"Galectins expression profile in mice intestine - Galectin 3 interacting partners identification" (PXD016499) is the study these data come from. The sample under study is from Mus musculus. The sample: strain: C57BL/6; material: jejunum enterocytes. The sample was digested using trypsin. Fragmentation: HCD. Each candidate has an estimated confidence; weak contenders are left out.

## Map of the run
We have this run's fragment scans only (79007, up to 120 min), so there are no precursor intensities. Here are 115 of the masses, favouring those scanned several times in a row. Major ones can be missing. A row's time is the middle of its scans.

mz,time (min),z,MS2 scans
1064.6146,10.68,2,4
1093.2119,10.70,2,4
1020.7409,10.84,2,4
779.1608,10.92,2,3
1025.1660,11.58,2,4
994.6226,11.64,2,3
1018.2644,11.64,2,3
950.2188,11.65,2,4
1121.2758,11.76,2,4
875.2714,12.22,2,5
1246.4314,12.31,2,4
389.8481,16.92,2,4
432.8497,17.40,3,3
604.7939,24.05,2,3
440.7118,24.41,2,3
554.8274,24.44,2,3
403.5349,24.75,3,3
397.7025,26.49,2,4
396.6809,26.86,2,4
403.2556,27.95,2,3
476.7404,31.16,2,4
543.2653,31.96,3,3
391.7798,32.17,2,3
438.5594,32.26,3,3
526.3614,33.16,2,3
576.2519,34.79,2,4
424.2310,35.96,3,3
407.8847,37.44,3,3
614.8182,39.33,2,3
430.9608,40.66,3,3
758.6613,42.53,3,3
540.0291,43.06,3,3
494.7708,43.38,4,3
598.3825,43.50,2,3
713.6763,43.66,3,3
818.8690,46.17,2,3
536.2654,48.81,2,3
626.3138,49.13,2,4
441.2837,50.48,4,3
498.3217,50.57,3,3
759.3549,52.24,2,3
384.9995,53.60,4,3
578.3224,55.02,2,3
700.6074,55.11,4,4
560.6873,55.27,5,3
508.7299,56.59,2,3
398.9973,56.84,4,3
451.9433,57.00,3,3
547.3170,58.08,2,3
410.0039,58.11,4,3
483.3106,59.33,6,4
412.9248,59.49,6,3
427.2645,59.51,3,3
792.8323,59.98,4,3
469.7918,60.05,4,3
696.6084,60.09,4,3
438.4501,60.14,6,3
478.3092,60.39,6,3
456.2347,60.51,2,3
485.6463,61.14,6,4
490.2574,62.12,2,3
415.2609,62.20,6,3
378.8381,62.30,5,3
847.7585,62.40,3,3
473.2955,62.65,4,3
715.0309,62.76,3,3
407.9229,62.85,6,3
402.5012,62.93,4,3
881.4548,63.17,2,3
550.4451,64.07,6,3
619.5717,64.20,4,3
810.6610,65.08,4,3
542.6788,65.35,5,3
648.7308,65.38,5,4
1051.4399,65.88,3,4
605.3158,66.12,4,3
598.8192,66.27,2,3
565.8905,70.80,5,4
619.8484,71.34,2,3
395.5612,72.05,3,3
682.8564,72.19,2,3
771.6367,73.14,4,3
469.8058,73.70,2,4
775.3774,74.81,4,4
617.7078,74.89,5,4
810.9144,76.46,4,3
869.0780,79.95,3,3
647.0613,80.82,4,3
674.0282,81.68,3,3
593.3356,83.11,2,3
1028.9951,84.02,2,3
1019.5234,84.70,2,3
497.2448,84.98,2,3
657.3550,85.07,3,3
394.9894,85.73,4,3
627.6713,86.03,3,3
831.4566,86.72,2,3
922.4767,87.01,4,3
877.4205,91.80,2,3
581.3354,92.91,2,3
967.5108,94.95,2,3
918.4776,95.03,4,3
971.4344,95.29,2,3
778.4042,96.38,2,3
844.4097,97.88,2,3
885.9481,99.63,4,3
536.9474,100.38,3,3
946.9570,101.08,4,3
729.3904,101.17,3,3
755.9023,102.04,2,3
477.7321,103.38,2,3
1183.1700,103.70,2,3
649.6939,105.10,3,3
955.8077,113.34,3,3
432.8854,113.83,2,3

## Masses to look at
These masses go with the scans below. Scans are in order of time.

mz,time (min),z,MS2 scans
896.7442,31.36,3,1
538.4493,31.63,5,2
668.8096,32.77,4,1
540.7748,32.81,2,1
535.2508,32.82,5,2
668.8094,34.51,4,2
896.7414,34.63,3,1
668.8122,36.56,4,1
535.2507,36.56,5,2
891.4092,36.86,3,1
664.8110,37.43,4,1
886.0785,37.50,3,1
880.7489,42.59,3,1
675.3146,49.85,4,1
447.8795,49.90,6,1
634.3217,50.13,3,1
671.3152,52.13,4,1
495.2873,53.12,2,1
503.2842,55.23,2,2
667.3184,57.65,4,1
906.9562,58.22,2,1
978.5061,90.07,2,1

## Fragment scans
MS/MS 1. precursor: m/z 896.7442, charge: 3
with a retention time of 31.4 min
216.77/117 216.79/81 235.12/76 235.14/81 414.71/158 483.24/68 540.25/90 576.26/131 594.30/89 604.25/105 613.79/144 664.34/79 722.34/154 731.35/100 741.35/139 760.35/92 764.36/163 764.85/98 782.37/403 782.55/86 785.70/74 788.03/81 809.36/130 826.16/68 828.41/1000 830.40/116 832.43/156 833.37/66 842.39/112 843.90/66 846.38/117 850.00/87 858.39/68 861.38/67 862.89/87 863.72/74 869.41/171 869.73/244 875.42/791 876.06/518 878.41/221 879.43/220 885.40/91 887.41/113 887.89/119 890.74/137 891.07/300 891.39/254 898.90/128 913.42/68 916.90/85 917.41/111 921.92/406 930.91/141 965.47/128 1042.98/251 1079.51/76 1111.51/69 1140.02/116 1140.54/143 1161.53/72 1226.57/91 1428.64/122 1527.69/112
Call: VYM(ox)GHGGKPW(diox)VSDFNHPHYQAGR
Conf.: 90%
Identified fragments: y5 at 594.30 | y6 at 731.35 | y7 at 828.41 | y7^2 at 414.71 | y8 at 965.47 | y8^2 at 483.24 | y9 at 1079.51 | y9^2 at 540.25 | y10 at 1226.57 | y10^2 at 613.79 | y12 at 1428.64 | y13 at 1527.69 | y13^2 at 764.36 | y15^2 at 921.92 | y18^2 at 1042.98 | y19^2 at 1111.51 | y20^2 at 1140.02 | y20^3 at 760.35 | y21^3 at 809.36 | y22^3 at 863.72 | b5 at 604.25 | b8 at 846.38 | b10 at 1161.53 | b16^2 at 930.91 | y15-NH3^2 at 913.42 | a2 at 235.14 | a5 at 576.26 | precursor-H2O^3 at 890.74 | precursor-NH3^3 at 891.07 | HP internal at 235.12

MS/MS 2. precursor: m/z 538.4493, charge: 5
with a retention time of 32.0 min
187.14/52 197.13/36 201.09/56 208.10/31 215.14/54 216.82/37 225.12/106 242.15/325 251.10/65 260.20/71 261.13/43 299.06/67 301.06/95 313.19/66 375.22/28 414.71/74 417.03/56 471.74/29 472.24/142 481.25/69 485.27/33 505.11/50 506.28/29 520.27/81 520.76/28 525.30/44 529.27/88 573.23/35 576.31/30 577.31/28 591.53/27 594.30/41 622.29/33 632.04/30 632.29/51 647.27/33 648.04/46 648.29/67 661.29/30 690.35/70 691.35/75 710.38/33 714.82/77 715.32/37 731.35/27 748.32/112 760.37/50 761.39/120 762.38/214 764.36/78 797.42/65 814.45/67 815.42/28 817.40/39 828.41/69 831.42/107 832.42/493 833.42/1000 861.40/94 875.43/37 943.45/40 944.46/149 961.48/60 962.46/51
Call: VYM(ox)GHGGKPW(diox)VSDFNHPHYQAGR
Conf.: 35%
Identified fragments: y5 at 594.30 | y6 at 731.35 | y7 at 828.41 | y7^2 at 414.71 | y12^2 at 714.82 | y13^2 at 764.36 | b9 at 943.45 | b11-NH3^2 at 622.29

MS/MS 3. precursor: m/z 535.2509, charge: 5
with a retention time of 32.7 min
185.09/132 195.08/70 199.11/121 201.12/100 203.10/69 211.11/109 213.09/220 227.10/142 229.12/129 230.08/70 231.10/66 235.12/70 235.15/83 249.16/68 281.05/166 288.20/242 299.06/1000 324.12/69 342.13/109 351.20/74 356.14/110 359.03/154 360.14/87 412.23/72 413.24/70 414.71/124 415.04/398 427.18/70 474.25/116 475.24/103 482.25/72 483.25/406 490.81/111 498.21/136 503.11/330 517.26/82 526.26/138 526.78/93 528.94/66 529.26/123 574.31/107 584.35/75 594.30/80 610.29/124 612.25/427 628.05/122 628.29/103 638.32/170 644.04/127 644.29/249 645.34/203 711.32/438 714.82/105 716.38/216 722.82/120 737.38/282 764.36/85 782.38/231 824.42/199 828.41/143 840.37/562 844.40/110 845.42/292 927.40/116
Call: VYM(ox)GHGGKPW(ox)VSDFNHPHYQAGR
Conf.: 30%
Identified fragments: y5 at 594.30 | y7 at 828.41 | y7^2 at 414.71 | y12^2 at 714.82 | y13^2 at 764.36 | a2 at 235.15

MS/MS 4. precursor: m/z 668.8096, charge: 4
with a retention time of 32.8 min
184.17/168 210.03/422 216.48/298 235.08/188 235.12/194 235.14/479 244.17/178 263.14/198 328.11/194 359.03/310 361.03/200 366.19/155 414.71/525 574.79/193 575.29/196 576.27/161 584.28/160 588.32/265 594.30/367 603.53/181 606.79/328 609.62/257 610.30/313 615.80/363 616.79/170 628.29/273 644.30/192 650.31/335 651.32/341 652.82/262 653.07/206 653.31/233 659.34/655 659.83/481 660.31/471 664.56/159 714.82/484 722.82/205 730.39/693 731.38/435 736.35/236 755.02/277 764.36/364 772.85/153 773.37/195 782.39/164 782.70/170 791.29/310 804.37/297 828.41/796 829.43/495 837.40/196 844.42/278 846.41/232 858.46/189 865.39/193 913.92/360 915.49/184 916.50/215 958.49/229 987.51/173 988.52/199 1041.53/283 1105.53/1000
Call: VYM(ox)GHGGKPW(ox)VSDFNHPHYQAGR
Conf.: 35%
Identified fragments: y5 at 594.30 | y6^2 at 366.19 | y7 at 828.41 | y7^2 at 414.71 | y12^2 at 714.82 | y13^2 at 764.36 | y14^2 at 865.39 | y15^2 at 913.92 | y15^3 at 609.62 | y20^3 at 755.02 | b2 at 263.14 | b8 at 846.41 | a2 at 235.14 | precursor-NH3^4 at 664.56

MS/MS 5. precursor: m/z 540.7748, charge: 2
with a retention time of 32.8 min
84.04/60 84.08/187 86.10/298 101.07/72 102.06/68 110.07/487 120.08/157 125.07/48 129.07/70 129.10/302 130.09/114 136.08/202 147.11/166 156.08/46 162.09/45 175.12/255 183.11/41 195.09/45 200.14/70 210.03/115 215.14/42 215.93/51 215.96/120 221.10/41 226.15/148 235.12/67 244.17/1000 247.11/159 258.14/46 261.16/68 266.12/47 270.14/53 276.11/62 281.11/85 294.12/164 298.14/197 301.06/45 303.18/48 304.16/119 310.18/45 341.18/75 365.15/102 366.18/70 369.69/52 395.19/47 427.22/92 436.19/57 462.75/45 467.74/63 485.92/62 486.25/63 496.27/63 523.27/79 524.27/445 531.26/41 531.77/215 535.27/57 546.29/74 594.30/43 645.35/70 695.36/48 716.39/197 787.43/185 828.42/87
Call: (fo)-QHAAVLEER
Conf.: 90%
Identified fragments: y1 at 175.12 | y2 at 304.16 | y4 at 546.29 | y6 at 716.39 | y7 at 787.43 | y8^2 at 462.75 | b2 at 294.12 | b3 at 365.15 | b4 at 436.19 | b5 at 535.27 | b2-H2O at 276.11 | a1 at 129.07 | a2 at 266.12 | precursor-H2O^2 at 531.77 | immonium E-H2O at 84.04 | immonium L/I at 86.10 | immonium Q at 101.07 | immonium E at 102.06 | immonium H at 110.07

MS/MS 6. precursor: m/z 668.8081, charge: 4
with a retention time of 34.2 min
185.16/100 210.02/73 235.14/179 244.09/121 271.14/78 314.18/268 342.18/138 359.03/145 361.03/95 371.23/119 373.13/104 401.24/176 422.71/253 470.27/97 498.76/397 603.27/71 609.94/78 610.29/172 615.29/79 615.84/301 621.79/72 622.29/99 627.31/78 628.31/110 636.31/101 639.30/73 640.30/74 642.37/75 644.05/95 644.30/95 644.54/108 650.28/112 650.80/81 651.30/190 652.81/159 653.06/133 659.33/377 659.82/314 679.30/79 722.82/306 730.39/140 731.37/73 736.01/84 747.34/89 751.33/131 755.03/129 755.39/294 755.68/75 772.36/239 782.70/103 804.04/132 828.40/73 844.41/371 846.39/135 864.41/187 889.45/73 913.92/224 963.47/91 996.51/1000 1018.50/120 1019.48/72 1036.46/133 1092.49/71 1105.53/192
Call: VYM(ox)GHGGKPWVSDFNHPH(ox)YQAGR
Conf.: 15%
Other candidates: VYM(ox)GHGGKPWVSDFNHP(ox)HYQAGR (prob. 10%)
Identified fragments, assuming the first: y6 at 747.34 | y7 at 844.41 | y7^2 at 422.71 | y10^2 at 621.79 | y11^2 at 679.30 | y12^2 at 722.82 | y13^2 at 772.36 | y15^2 at 913.92 | y19^3 at 736.01 | y20^3 at 755.03 | y21^3 at 804.04 | y22^4 at 644.05 | b8 at 846.39 | b16^3 at 610.29 | b8-H2O at 828.40 | a2 at 235.14 | precursor-CH4SO^4 at 652.81 | y22^4 13C at 644.30 | precursor-CH4SO^4 13C at 653.06

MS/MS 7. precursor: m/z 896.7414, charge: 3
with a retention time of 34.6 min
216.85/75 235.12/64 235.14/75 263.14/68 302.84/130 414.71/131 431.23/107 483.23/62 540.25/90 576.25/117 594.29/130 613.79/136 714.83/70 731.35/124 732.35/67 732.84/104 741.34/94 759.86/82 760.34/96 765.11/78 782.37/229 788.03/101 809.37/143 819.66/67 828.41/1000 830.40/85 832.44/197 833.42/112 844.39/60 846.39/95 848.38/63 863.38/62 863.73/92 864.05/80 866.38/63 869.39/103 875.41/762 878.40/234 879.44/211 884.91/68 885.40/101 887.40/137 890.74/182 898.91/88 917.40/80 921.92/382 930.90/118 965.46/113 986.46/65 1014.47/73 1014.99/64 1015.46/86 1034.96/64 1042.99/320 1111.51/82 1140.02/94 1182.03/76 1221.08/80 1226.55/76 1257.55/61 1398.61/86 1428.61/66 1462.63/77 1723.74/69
The same precursor as scan 1, but 3 min later. Shared peaks include scan 1's y9^2, y10, y10^2, y12, y15^2, y18^2, y19^2 and y20^2.
Call: VYM(ox)GHGGKPW(diox)VSDFNHPHYQAGR
Conf.: 85%
Identified fragments: y4 at 431.23 | y5 at 594.29 | y6 at 731.35 | y7 at 828.41 | y7^2 at 414.71 | y8 at 965.46 | y8^2 at 483.23 | y9^2 at 540.25 | y10 at 1226.55 | y10^2 at 613.79 | y12 at 1428.61 | y12^2 at 714.83 | y15^2 at 921.92 | y17^2 at 1014.47 | y18^2 at 1042.99 | y19^2 at 1111.51 | y20^2 at 1140.02 | b2 at 263.14 | b8 at 846.39 | b13 at 1462.63 | b15 at 1723.74 | b16^2 at 930.90 | b22^2 at 1257.55 | b9-CH4SO at 879.44 | a2 at 235.14 | precursor-H2O^3 at 890.74 | HP internal at 235.12

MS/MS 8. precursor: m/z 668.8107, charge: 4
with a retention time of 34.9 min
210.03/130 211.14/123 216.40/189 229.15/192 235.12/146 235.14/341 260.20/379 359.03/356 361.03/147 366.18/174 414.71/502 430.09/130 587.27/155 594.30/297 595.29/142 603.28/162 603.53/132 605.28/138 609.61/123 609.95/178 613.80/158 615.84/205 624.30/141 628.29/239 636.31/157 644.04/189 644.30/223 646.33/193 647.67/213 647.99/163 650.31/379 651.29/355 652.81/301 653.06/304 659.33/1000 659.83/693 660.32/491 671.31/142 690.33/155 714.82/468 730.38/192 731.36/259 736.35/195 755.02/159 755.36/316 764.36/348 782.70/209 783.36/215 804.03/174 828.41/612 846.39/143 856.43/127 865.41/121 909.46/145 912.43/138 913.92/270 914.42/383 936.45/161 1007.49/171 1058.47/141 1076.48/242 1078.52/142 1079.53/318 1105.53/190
Compared with scan 7, the neutral mass is about 15.99 Da lighter. Recurring here: that scan's b8, y5, y6, y7, y7^2, y10^2 and y12^2. Moved by the same mass, divided by the ion's charge: that scan's y15^2 to 913.92.
Call: VYM(ox)GHGGKPW(ox)VSDFNHPHYQAGR
Conf.: 80%
Other candidates: VYM(ox)GHGGKP(ox)WVSDFNHPHYQAGR (prob. 5%)
Identified fragments, assuming the first: y5 at 594.30 | y6 at 731.36 | y6^2 at 366.18 | y7 at 828.41 | y7^2 at 414.71 | y9 at 1079.53 | y10^2 at 613.80 | y11^2 at 671.31 | y12^2 at 714.82 | y13^2 at 764.36 | y14^2 at 865.41 | y15^2 at 913.92 | y15^3 at 609.61 | y18^3 at 690.33 | y20^3 at 755.02 | y21^3 at 804.03 | y21^4 at 603.28 | y22^4 at 644.04 | b8 at 846.39 | y10-NH3^2 at 605.28 | y13-H2O^2 at 755.36 | a2 at 235.14 | precursor-CH4SO^4 at 652.81 | y21^4 13C at 603.53 | y15^3 13C at 609.95 | y22^4 13C at 644.30 | precursor-CH4SO^4 13C at 653.06 | y15^2 13C at 914.42

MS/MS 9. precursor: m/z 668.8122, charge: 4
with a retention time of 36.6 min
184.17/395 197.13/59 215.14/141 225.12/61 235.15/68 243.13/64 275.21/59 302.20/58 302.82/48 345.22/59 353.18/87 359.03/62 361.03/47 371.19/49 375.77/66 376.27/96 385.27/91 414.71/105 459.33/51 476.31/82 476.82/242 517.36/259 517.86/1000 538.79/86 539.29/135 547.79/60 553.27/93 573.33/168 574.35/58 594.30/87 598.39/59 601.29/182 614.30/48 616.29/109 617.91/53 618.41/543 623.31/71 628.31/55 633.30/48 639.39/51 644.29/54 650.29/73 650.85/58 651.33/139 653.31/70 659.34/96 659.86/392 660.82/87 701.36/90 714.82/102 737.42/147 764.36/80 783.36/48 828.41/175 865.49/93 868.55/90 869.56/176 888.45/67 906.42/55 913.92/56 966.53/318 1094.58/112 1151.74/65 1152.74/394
Call: VYM(ox)GHGGKPW(ox)VSDFNHPHYQAGR
Conf.: 35%
Identified fragments: y5 at 594.30 | y7 at 828.41 | y7^2 at 414.71 | y12^2 at 714.82 | y13^2 at 764.36 | y15^2 at 913.92 | a2 at 235.15

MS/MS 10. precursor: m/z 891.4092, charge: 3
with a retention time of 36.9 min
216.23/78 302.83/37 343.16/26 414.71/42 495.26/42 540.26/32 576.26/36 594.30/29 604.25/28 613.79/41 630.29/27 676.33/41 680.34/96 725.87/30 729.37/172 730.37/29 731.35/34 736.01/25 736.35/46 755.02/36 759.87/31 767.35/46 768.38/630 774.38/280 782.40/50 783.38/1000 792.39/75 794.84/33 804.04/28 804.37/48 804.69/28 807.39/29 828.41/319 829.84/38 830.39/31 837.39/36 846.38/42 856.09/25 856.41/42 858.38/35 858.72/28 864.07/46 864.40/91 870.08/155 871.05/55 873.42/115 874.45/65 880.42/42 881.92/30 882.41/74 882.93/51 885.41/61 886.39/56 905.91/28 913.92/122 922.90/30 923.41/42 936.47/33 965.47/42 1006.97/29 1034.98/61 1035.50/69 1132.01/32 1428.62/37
Call: VYM(ox)GHGGKPW(ox)VSDFNHPHYQAGR
Conf.: 35%
Identified fragments: y5 at 594.30 | y6 at 731.35 | y7 at 828.41 | y7^2 at 414.71 | y8 at 965.47 | y9^2 at 540.26 | y10^2 at 613.79 | y12 at 1428.62 | y15^2 at 913.92 | y18^2 at 1034.98 | y20^2 at 1132.01 | y20^3 at 755.02 | y22^3 at 858.38 | b5 at 604.25 | b8 at 846.38 | b16^2 at 922.90 | precursor-H2O^3 at 885.41 | b16^2 13C at 923.41

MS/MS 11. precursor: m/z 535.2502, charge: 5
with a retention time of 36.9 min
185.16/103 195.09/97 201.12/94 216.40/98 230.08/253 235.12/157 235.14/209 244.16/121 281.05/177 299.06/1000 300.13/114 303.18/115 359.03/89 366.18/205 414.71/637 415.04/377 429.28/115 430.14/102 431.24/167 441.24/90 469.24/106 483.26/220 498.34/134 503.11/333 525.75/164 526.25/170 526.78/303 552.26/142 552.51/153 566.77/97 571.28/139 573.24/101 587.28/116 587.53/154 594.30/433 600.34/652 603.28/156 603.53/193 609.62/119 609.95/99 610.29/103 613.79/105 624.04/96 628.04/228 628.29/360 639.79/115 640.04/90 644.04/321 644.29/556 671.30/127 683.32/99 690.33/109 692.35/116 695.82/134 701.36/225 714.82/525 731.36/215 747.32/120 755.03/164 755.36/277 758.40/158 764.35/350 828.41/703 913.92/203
Against scan 7, this peptide measures about 15.99 Da lighter. Recurring here: scan 7's y4, y5, y6, y7, y7^2, y10^2 and y12^2. Moved by the same mass, divided by the ion's charge: that scan's y15^2 to 913.92.
Call: VYM(ox)GHGGKPW(ox)VSDFNHPHYQAGR
Conf.: 65%
Other candidates: VYM(ox)GHGGKP(ox)WVSDFNHPHYQAGR (prob. 5%)
Identified fragments, assuming the first: y3 at 303.18 | y4 at 431.24 | y5 at 594.30 | y6 at 731.36 | y6^2 at 366.18 | y7 at 828.41 | y7^2 at 414.71 | y10^2 at 613.79 | y11^2 at 671.30 | y12^2 at 714.82 | y13^2 at 764.35 | y15^2 at 913.92 | y15^3 at 609.62 | y18^3 at 690.33 | y20^3 at 755.03 | y13-H2O^2 at 755.36 | a2 at 235.14

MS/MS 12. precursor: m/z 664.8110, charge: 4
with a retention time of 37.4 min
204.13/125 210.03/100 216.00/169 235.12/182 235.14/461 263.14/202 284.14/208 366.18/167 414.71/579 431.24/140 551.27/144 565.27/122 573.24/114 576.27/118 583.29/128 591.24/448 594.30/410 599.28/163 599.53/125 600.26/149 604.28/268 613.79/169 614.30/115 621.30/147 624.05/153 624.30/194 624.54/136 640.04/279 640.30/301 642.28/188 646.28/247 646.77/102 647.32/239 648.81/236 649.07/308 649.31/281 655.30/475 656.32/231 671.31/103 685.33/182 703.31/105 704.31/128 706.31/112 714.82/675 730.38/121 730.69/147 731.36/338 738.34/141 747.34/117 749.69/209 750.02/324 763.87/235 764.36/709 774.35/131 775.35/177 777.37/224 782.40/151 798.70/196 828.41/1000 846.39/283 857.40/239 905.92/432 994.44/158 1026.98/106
Against scan 7, the neutral mass is about 31.99 Da lighter. Shared peaks include that scan's b8, y4, y5, y6, y7, y7^2, y10^2 and y12^2. Shifted by that mass, divided by the ion's charge: that scan's y15^2 to 905.92, y18^2 to 1026.98.
Call: VYM(ox)GHGGKPWVSDFNHPHYQAGR
Conf.: 99%
Identified fragments: y4 at 431.24 | y5 at 594.30 | y6 at 731.36 | y6^2 at 366.18 | y7 at 828.41 | y7^2 at 414.71 | y10^2 at 613.79 | y11^2 at 671.31 | y12^2 at 714.82 | y13^2 at 764.36 | y14^2 at 857.40 | y15^2 at 905.92 | y15^3 at 604.28 | y18^2 at 1026.98 | y19^3 at 730.69 | y20^3 at 749.69 | y21^3 at 798.70 | y21^4 at 599.28 | y22^4 at 640.04 | b2 at 263.14 | b8 at 846.39 | b10^2 at 565.27 | y12-NH3^2 at 706.31 | b8-CH4SO at 782.40 | b12-H2O^2 at 649.31 | a2 at 235.14 | precursor-CH4SO^4 at 648.81 | HP internal at 235.12 | PW internal at 284.14 | y21^4 13C at 599.53 | y22^4 13C at 640.30 | precursor-CH4SO^4 13C at 649.07 | y20^3 13C at 750.02

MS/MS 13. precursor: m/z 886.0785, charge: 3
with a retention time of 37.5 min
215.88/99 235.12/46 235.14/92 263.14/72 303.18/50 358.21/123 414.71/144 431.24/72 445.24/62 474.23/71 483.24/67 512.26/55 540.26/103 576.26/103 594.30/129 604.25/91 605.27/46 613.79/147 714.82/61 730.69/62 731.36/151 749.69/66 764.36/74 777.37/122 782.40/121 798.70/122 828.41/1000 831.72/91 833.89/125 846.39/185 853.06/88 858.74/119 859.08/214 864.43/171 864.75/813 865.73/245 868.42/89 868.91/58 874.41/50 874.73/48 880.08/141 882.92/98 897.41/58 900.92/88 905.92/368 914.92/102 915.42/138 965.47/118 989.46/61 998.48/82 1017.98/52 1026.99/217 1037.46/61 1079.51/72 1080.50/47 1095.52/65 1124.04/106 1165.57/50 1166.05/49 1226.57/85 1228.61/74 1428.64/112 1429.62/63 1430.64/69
Same neutral mass as scan 12, in a different charge state and at about the same time. The peaks in common include that scan's y7^2, y10^2, y12^2, y13^2, y15^2, y18^2, y20^3 and y21^3.
Call: VYM(ox)GHGGKPWVSDFNHPHYQAGR
Conf.: 99%
Identified fragments: y3 at 303.18 | y4 at 431.24 | y5 at 594.30 | y6 at 731.36 | y7 at 828.41 | y7^2 at 414.71 | y8 at 965.47 | y8^2 at 483.24 | y9 at 1079.51 | y9^2 at 540.26 | y10 at 1226.57 | y10^2 at 613.79 | y12 at 1428.64 | y12^2 at 714.82 | y13^2 at 764.36 | y15^2 at 905.92 | y17^2 at 998.48 | y18^2 at 1026.99 | y19^2 at 1095.52 | y20^2 at 1124.04 | y20^3 at 749.69 | y21^3 at 798.70 | b2 at 263.14 | b5 at 604.25 | b8 at 846.39 | b13 at 1430.64 | b16^2 at 914.92 | y15-NH3^2 at 897.41 | y18-H2O^2 at 1017.98 | b8-CH4SO at 782.40 | a2 at 235.14 | a5 at 576.26 | precursor-CH4SO^3 at 864.75 | precursor-H2O^3 at 880.08 | HP internal at 235.12 | b16^2 13C at 915.42

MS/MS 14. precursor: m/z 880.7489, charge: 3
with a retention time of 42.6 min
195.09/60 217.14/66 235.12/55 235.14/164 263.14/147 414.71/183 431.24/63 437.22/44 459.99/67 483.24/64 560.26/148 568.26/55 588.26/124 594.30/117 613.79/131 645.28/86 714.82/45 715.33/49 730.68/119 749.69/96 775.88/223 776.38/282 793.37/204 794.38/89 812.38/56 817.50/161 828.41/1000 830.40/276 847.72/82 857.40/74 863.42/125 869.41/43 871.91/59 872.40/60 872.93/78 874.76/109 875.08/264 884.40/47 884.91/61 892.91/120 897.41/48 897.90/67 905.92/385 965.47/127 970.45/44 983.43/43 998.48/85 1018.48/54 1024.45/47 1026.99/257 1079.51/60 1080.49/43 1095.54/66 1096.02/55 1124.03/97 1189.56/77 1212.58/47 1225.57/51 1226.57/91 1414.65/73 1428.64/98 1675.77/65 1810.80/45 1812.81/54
Against scan 13, the neutral mass is about 15.99 Da lighter. Shared peaks include scan 13's y10^2, y12, y12^2, y15^2, y17^2, y18^2, y20^2 and y20^3. Moved by the same mass, divided by the ion's charge: scan 13's b5 to 588.26, b8 to 830.40, b13 to 1414.65, y21^3 to 793.37.
Call: VYMGHGGKPWVSDFNHPHYQAGR
Conf.: 99%
Identified fragments: y4 at 431.24 | y5 at 594.30 | y7 at 828.41 | y7^2 at 414.71 | y8 at 965.47 | y8^2 at 483.24 | y9 at 1079.51 | y10 at 1226.57 | y10^2 at 613.79 | y12 at 1428.64 | y12^2 at 714.82 | y14^2 at 857.40 | y15^2 at 905.92 | y17^2 at 998.48 | y18^2 at 1026.99 | y20^2 at 1124.03 | y20^3 at 749.69 | y21^2 at 1189.56 | y21^3 at 793.37 | y22^3 at 847.72 | b2 at 263.14 | b5 at 588.26 | b6 at 645.28 | b8 at 830.40 | b13 at 1414.65 | b15 at 1675.77 | b16 at 1812.81 | y15-NH3^2 at 897.41 | y18-NH3^2 at 1018.48 | b8-H2O at 812.38 | b16-H2O^2 at 897.90 | a2 at 235.14 | a5 at 560.26 | precursor-NH3^3 at 875.08 | GH internal at 195.09 | HP internal at 235.12 | y12^2 13C at 715.33

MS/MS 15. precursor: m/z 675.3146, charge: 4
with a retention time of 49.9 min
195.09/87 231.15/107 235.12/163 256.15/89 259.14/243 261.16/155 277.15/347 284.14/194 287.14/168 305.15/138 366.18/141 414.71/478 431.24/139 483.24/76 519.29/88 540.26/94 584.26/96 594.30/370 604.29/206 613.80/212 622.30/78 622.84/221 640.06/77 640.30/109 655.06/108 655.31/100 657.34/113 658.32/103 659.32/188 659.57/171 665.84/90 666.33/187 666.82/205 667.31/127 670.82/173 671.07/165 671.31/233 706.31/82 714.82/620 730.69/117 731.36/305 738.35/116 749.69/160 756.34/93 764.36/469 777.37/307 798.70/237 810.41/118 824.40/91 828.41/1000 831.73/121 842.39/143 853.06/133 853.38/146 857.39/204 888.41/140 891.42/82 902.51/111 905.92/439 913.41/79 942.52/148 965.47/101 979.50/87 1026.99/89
Against scan 12, the neutral mass is about 42.01 Da heavier. Recurring here: that scan's y13^2, y14^2, y15^2, y15^3, y18^2, y19^3, y20^3 and y21^3. Shifted by that mass: that scan's b2 to 305.15, b8 to 888.41.
Call: (ac)-VYM(ox)GHGGKPWVSDFNHPHYQAGR
Conf.: 80%
Identified fragments: y4 at 431.24 | y5 at 594.30 | y6 at 731.36 | y6^2 at 366.18 | y7 at 828.41 | y7^2 at 414.71 | y8 at 965.47 | y8^2 at 483.24 | y9^2 at 540.26 | y10^2 at 613.80 | y11^2 at 671.31 | y12^2 at 714.82 | y13^2 at 764.36 | y14^2 at 857.39 | y15^2 at 905.92 | y15^3 at 604.29 | y18^2 at 1026.99 | y19^3 at 730.69 | y20^3 at 749.69 | y21^3 at 798.70 | y22^3 at 853.06 | b2 at 305.15 | b8 at 888.41 | y12-NH3^2 at 706.31 | b2-H2O at 287.14 | b8-CH4SO at 824.40 | a2 at 277.15 | precursor-CH4SO^4 at 659.32 | precursor-H2O^4 at 670.82 | precursor-NH3^4 at 671.07 | GH internal at 195.09 | HP internal at 235.12 | PW-CO internal at 256.15 | PW internal at 284.14 | precursor-CH4SO^4 13C at 659.57

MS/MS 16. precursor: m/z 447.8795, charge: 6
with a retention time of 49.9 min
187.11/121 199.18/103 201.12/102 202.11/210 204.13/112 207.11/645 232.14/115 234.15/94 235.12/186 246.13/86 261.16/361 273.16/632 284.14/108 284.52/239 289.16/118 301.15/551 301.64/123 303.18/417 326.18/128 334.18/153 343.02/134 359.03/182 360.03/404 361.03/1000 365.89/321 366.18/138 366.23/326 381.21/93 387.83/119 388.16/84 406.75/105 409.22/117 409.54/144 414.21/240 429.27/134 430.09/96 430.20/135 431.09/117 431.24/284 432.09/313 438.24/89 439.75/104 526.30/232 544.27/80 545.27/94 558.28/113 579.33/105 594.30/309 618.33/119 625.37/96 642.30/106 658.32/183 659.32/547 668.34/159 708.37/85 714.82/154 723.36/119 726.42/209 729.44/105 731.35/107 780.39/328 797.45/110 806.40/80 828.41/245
Call: (+26)-VYM(ox)GHGGKPWVSDFNHPHYQAGR
Conf.: 25%
Other candidates: (+26)-VYMGHGGKPW(ox)VSDFNHPHYQAGR (prob. 10%)
Identified fragments, assuming the first: y2 at 232.14 | y3 at 303.18 | y4 at 431.24 | y5 at 594.30 | y6 at 731.35 | y6^2 at 366.18 | y7 at 828.41 | y12^2 at 714.82 | b2 at 289.16 | y4-NH3 at 414.21 | a2 at 261.16

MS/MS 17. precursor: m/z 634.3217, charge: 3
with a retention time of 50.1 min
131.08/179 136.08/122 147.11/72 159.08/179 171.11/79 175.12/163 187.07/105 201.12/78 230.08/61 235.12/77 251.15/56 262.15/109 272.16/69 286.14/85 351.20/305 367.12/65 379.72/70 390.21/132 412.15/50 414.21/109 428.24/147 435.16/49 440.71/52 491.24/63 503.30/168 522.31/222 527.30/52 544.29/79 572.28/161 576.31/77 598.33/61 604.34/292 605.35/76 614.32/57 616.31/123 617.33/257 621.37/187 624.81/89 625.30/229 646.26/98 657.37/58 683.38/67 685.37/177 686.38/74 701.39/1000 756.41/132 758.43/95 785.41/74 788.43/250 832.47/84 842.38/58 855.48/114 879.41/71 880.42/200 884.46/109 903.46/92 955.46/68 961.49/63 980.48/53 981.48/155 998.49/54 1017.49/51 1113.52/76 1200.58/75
Call: SALYHIAQNDSPTLQSR
Conf.: 99%
Identified fragments: y1 at 175.12 | y2 at 262.15 | y3 at 390.21 | y4 at 503.30 | y5 at 604.34 | y6 at 701.39 | y6^2 at 351.20 | y7 at 788.43 | y8 at 903.46 | y9 at 1017.49 | b2 at 159.08 | b3 at 272.16 | b5 at 572.28 | b6 at 685.37 | b7 at 756.41 | b8 at 884.46 | b9 at 998.49 | b10 at 1113.52 | b11 at 1200.58 | y6-H2O at 683.38 | b9-NH3 at 981.48 | b9-NH3^2 at 491.24 | a2 at 131.08 | a5 at 544.29 | ND internal at 230.08 | HI internal at 251.15 | SPT internal at 286.14 | LYH internal at 414.21 | LYHI internal at 527.30 | immonium Y at 136.08

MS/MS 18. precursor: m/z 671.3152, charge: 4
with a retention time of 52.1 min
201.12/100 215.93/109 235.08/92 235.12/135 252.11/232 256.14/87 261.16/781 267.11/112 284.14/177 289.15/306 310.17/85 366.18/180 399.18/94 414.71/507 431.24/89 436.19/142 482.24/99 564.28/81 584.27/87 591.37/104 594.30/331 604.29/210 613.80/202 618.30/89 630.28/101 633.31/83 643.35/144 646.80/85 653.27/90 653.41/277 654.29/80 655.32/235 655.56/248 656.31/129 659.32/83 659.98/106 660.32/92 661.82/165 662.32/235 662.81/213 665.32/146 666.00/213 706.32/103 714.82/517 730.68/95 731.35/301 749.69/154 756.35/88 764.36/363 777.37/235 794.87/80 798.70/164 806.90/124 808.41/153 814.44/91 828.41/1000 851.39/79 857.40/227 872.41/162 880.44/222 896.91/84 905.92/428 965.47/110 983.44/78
Against scan 12, the neutral mass is about 26.02 Da heavier. The peaks in common include scan 12's y12^2, y13^2, y14^2, y15^2, y15^3, y19^3, y20^3 and y21^3. Shifted by that mass: scan 12's b2 to 289.15, b8 to 872.41.
Call: (+26)-VYM(ox)GHGGKPWVSDFNHPHYQAGR
Conf.: 85%
Identified fragments: y4 at 431.24 | y5 at 594.30 | y6 at 731.35 | y6^2 at 366.18 | y7 at 828.41 | y7^2 at 414.71 | y8 at 965.47 | y10^2 at 613.80 | y12^2 at 714.82 | y13^2 at 764.36 | y14^2 at 857.40 | y15^2 at 905.92 | y15^3 at 604.29 | y17^3 at 666.00 | y19^3 at 730.68 | y20^3 at 749.69 | y21^3 at 798.70 | b2 at 289.15 | b3 at 436.19 | b8 at 872.41 | y12-NH3^2 at 706.32 | y15-H2O^2 at 896.91 | b8-CH4SO at 808.41 | b12-H2O^2 at 662.32 | b12-NH3^2 at 662.81 | a2 at 261.16 | precursor-CH4SO^4 at 655.32 | HP internal at 235.12 | NH internal at 252.11 | PW-CO internal at 256.14 | PW internal at 284.14 | FNH internal at 399.18 | precursor-CH4SO^4 13C at 655.56

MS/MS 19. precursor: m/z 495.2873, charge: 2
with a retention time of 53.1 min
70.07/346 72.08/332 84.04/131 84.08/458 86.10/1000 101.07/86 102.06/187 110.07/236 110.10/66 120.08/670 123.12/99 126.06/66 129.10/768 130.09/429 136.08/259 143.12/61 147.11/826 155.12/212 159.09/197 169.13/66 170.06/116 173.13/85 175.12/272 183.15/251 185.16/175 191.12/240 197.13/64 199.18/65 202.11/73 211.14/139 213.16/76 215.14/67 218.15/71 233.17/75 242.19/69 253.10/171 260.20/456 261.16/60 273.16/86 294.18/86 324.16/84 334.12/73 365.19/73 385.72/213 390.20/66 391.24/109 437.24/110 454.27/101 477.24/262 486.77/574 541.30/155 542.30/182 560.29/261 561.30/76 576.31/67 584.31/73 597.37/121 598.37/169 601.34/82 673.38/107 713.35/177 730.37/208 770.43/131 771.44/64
Call: (+26)-KGEIFELK
Conf.: 85%
Identified fragments: y1 at 147.11 | y2 at 260.20 | b1 at 155.12 | b4 at 454.27 | b5 at 601.34 | b6 at 730.37 | y1-H2O at 129.10 | y1-NH3 at 130.09 | y2-H2O at 242.19 | b3-NH3 at 324.16 | b4-NH3 at 437.24 | b5-NH3 at 584.31 | b6-NH3 at 713.35 | precursor-NH3^2 at 486.77 | EIF internal at 390.20 | immonium E-H2O at 84.04 | immonium K-NH3 at 84.08 | immonium L/I at 86.10 | immonium E at 102.06 | immonium F at 120.08

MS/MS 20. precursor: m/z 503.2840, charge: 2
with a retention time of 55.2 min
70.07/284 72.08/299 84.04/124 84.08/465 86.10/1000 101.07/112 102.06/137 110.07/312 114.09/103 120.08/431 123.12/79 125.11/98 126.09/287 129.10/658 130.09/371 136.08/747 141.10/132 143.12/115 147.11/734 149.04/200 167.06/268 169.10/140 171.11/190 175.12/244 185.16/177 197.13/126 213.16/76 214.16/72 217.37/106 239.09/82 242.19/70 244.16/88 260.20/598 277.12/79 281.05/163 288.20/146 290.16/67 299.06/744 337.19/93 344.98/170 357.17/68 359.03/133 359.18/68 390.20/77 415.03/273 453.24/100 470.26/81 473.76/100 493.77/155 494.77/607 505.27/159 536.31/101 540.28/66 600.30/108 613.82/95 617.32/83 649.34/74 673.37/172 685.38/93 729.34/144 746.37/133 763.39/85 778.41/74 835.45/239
Relative to scan 19, this peptide measures about 15.99 Da heavier. Shared peaks include scan 19's y1 and y2. Moved by the same mass: scan 19's b1 to 171.11, b4 to 470.26, b5 to 617.32, b6 to 746.37.
Call: (ac)-KGEIFELK
Conf.: 90%
Identified fragments: y1 at 147.11 | y2 at 260.20 | y4 at 536.31 | y7 at 835.45 | b1 at 171.11 | b3 at 357.17 | b4 at 470.26 | b5 at 617.32 | b6 at 746.37 | y1-H2O at 129.10 | y1-NH3 at 130.09 | y2-H2O at 242.19 | b4-NH3 at 453.24 | b5-NH3 at 600.30 | b6-NH3 at 729.34 | a1 at 143.12 | precursor-NH3^2 at 494.77 | EIF internal at 390.20 | immonium E-H2O at 84.04 | immonium K-NH3 at 84.08 | immonium L/I at 86.10 | immonium E at 102.06 | immonium F at 120.08

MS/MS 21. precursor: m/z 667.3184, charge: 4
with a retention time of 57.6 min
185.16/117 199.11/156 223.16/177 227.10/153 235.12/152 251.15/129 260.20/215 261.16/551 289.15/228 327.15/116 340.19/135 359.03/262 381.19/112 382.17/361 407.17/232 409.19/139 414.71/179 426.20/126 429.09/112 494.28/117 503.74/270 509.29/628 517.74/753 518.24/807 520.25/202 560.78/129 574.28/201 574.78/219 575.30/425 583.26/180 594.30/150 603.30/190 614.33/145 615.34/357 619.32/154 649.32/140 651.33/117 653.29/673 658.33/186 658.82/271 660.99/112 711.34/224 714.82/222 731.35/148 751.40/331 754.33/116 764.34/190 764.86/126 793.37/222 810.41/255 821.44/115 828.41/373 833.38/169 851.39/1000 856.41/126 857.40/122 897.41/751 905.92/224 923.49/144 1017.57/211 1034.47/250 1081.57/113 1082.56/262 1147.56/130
Call: (+26)-VYMGHGGKPWVSDFNHPHYQAGR
Conf.: 25%
Identified fragments: y5 at 594.30 | y6 at 731.35 | y7 at 828.41 | y7^2 at 414.71 | y12^2 at 714.82 | y14^2 at 857.40 | y15^2 at 905.92 | y21^3 at 793.37 | b2 at 289.15 | b8 at 856.41 | b15^2 at 851.39 | y15-NH3^2 at 897.41 | b6-H2O at 653.29 | b6-H2O^2 at 327.15 | a2 at 261.16

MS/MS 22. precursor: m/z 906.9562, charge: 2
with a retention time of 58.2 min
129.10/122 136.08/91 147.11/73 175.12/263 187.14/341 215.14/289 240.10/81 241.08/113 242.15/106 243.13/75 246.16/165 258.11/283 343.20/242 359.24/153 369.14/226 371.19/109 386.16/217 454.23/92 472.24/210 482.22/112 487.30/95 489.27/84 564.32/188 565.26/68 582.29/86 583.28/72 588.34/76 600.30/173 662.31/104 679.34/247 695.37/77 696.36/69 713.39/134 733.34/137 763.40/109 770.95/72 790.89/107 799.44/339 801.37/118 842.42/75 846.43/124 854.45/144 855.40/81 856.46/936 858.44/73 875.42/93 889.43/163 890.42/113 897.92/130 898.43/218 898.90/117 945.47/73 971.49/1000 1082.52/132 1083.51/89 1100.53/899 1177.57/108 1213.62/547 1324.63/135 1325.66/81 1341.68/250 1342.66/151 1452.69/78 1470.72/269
Call: no peptide assigned

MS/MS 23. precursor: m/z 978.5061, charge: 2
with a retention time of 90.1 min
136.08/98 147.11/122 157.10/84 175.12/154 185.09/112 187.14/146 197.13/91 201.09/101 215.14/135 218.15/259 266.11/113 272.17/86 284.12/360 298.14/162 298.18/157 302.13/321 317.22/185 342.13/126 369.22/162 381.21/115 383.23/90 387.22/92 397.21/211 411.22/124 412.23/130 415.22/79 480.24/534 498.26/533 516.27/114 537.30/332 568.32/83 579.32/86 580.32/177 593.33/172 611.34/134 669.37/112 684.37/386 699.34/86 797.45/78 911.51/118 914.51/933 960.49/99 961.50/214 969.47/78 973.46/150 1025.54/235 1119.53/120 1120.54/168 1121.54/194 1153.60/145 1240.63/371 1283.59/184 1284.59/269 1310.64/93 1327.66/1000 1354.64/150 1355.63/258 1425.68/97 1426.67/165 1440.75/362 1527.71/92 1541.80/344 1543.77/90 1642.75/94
Call: EATLTISSQNNIFGYVAK
Conf.: 99%
Identified fragments: y1 at 147.11 | y2 at 218.15 | y3 at 317.22 | y5 at 537.30 | y6 at 684.37 | y7 at 797.45 | y8 at 911.51 | y9 at 1025.54 | y10 at 1153.60 | y11 at 1240.63 | y12 at 1327.66 | y13 at 1440.75 | y14 at 1541.80 | b2 at 201.09 | b3 at 302.13 | b4 at 415.22 | b5 at 516.27 | y12-NH3 at 1310.64 | b3-H2O at 284.12 | b4-H2O at 397.21 | b5-H2O at 498.26 | b6-H2O at 611.34 | a4 at 387.22 | TL-CO internal at 187.14 | TL-H2O internal at 197.13 | TL internal at 215.14 | immonium Y at 136.08

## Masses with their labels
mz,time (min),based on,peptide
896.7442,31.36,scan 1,VYM(ox)GHGGKPW(diox)VSDFNHPHYQAGR
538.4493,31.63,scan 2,VYM(ox)GHGGKPW(diox)VSDFNHPHYQAGR (only a guess)
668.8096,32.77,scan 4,VYM(ox)GHGGKPW(ox)VSDFNHPHYQAGR (only a guess)
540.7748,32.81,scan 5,(fo)-QHAAVLEER
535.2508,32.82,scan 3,VYM(ox)GHGGKPW(ox)VSDFNHPHYQAGR (only a guess)
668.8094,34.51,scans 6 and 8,VYM(ox)GHGGKPW(ox)VSDFNHPHYQAGR (site uncertain)
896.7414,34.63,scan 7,VYM(ox)GHGGKPW(diox)VSDFNHPHYQAGR
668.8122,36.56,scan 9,VYM(ox)GHGGKPW(ox)VSDFNHPHYQAGR (only a guess)
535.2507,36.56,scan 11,VYM(ox)GHGGKPW(ox)VSDFNHPHYQAGR (uncertain)
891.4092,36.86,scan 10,VYM(ox)GHGGKPW(ox)VSDFNHPHYQAGR (only a guess)
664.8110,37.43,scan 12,VYM(ox)GHGGKPWVSDFNHPHYQAGR
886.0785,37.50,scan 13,VYM(ox)GHGGKPWVSDFNHPHYQAGR
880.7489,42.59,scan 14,VYMGHGGKPWVSDFNHPHYQAGR
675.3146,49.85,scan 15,(ac)-VYM(ox)GHGGKPWVSDFNHPHYQAGR (uncertain)
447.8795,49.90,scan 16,(+26)-VYM(ox)GHGGKPWVSDFNHPHYQAGR (only a guess)
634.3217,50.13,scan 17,SALYHIAQNDSPTLQSR
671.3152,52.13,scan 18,(+26)-VYM(ox)GHGGKPWVSDFNHPHYQAGR
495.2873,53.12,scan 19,(+26)-KGEIFELK
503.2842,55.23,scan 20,(ac)-KGEIFELK
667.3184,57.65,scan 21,(+26)-VYMGHGGKPWVSDFNHPHYQAGR (only a guess)
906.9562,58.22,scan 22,unassigned
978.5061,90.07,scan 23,EATLTISSQNNIFGYVAK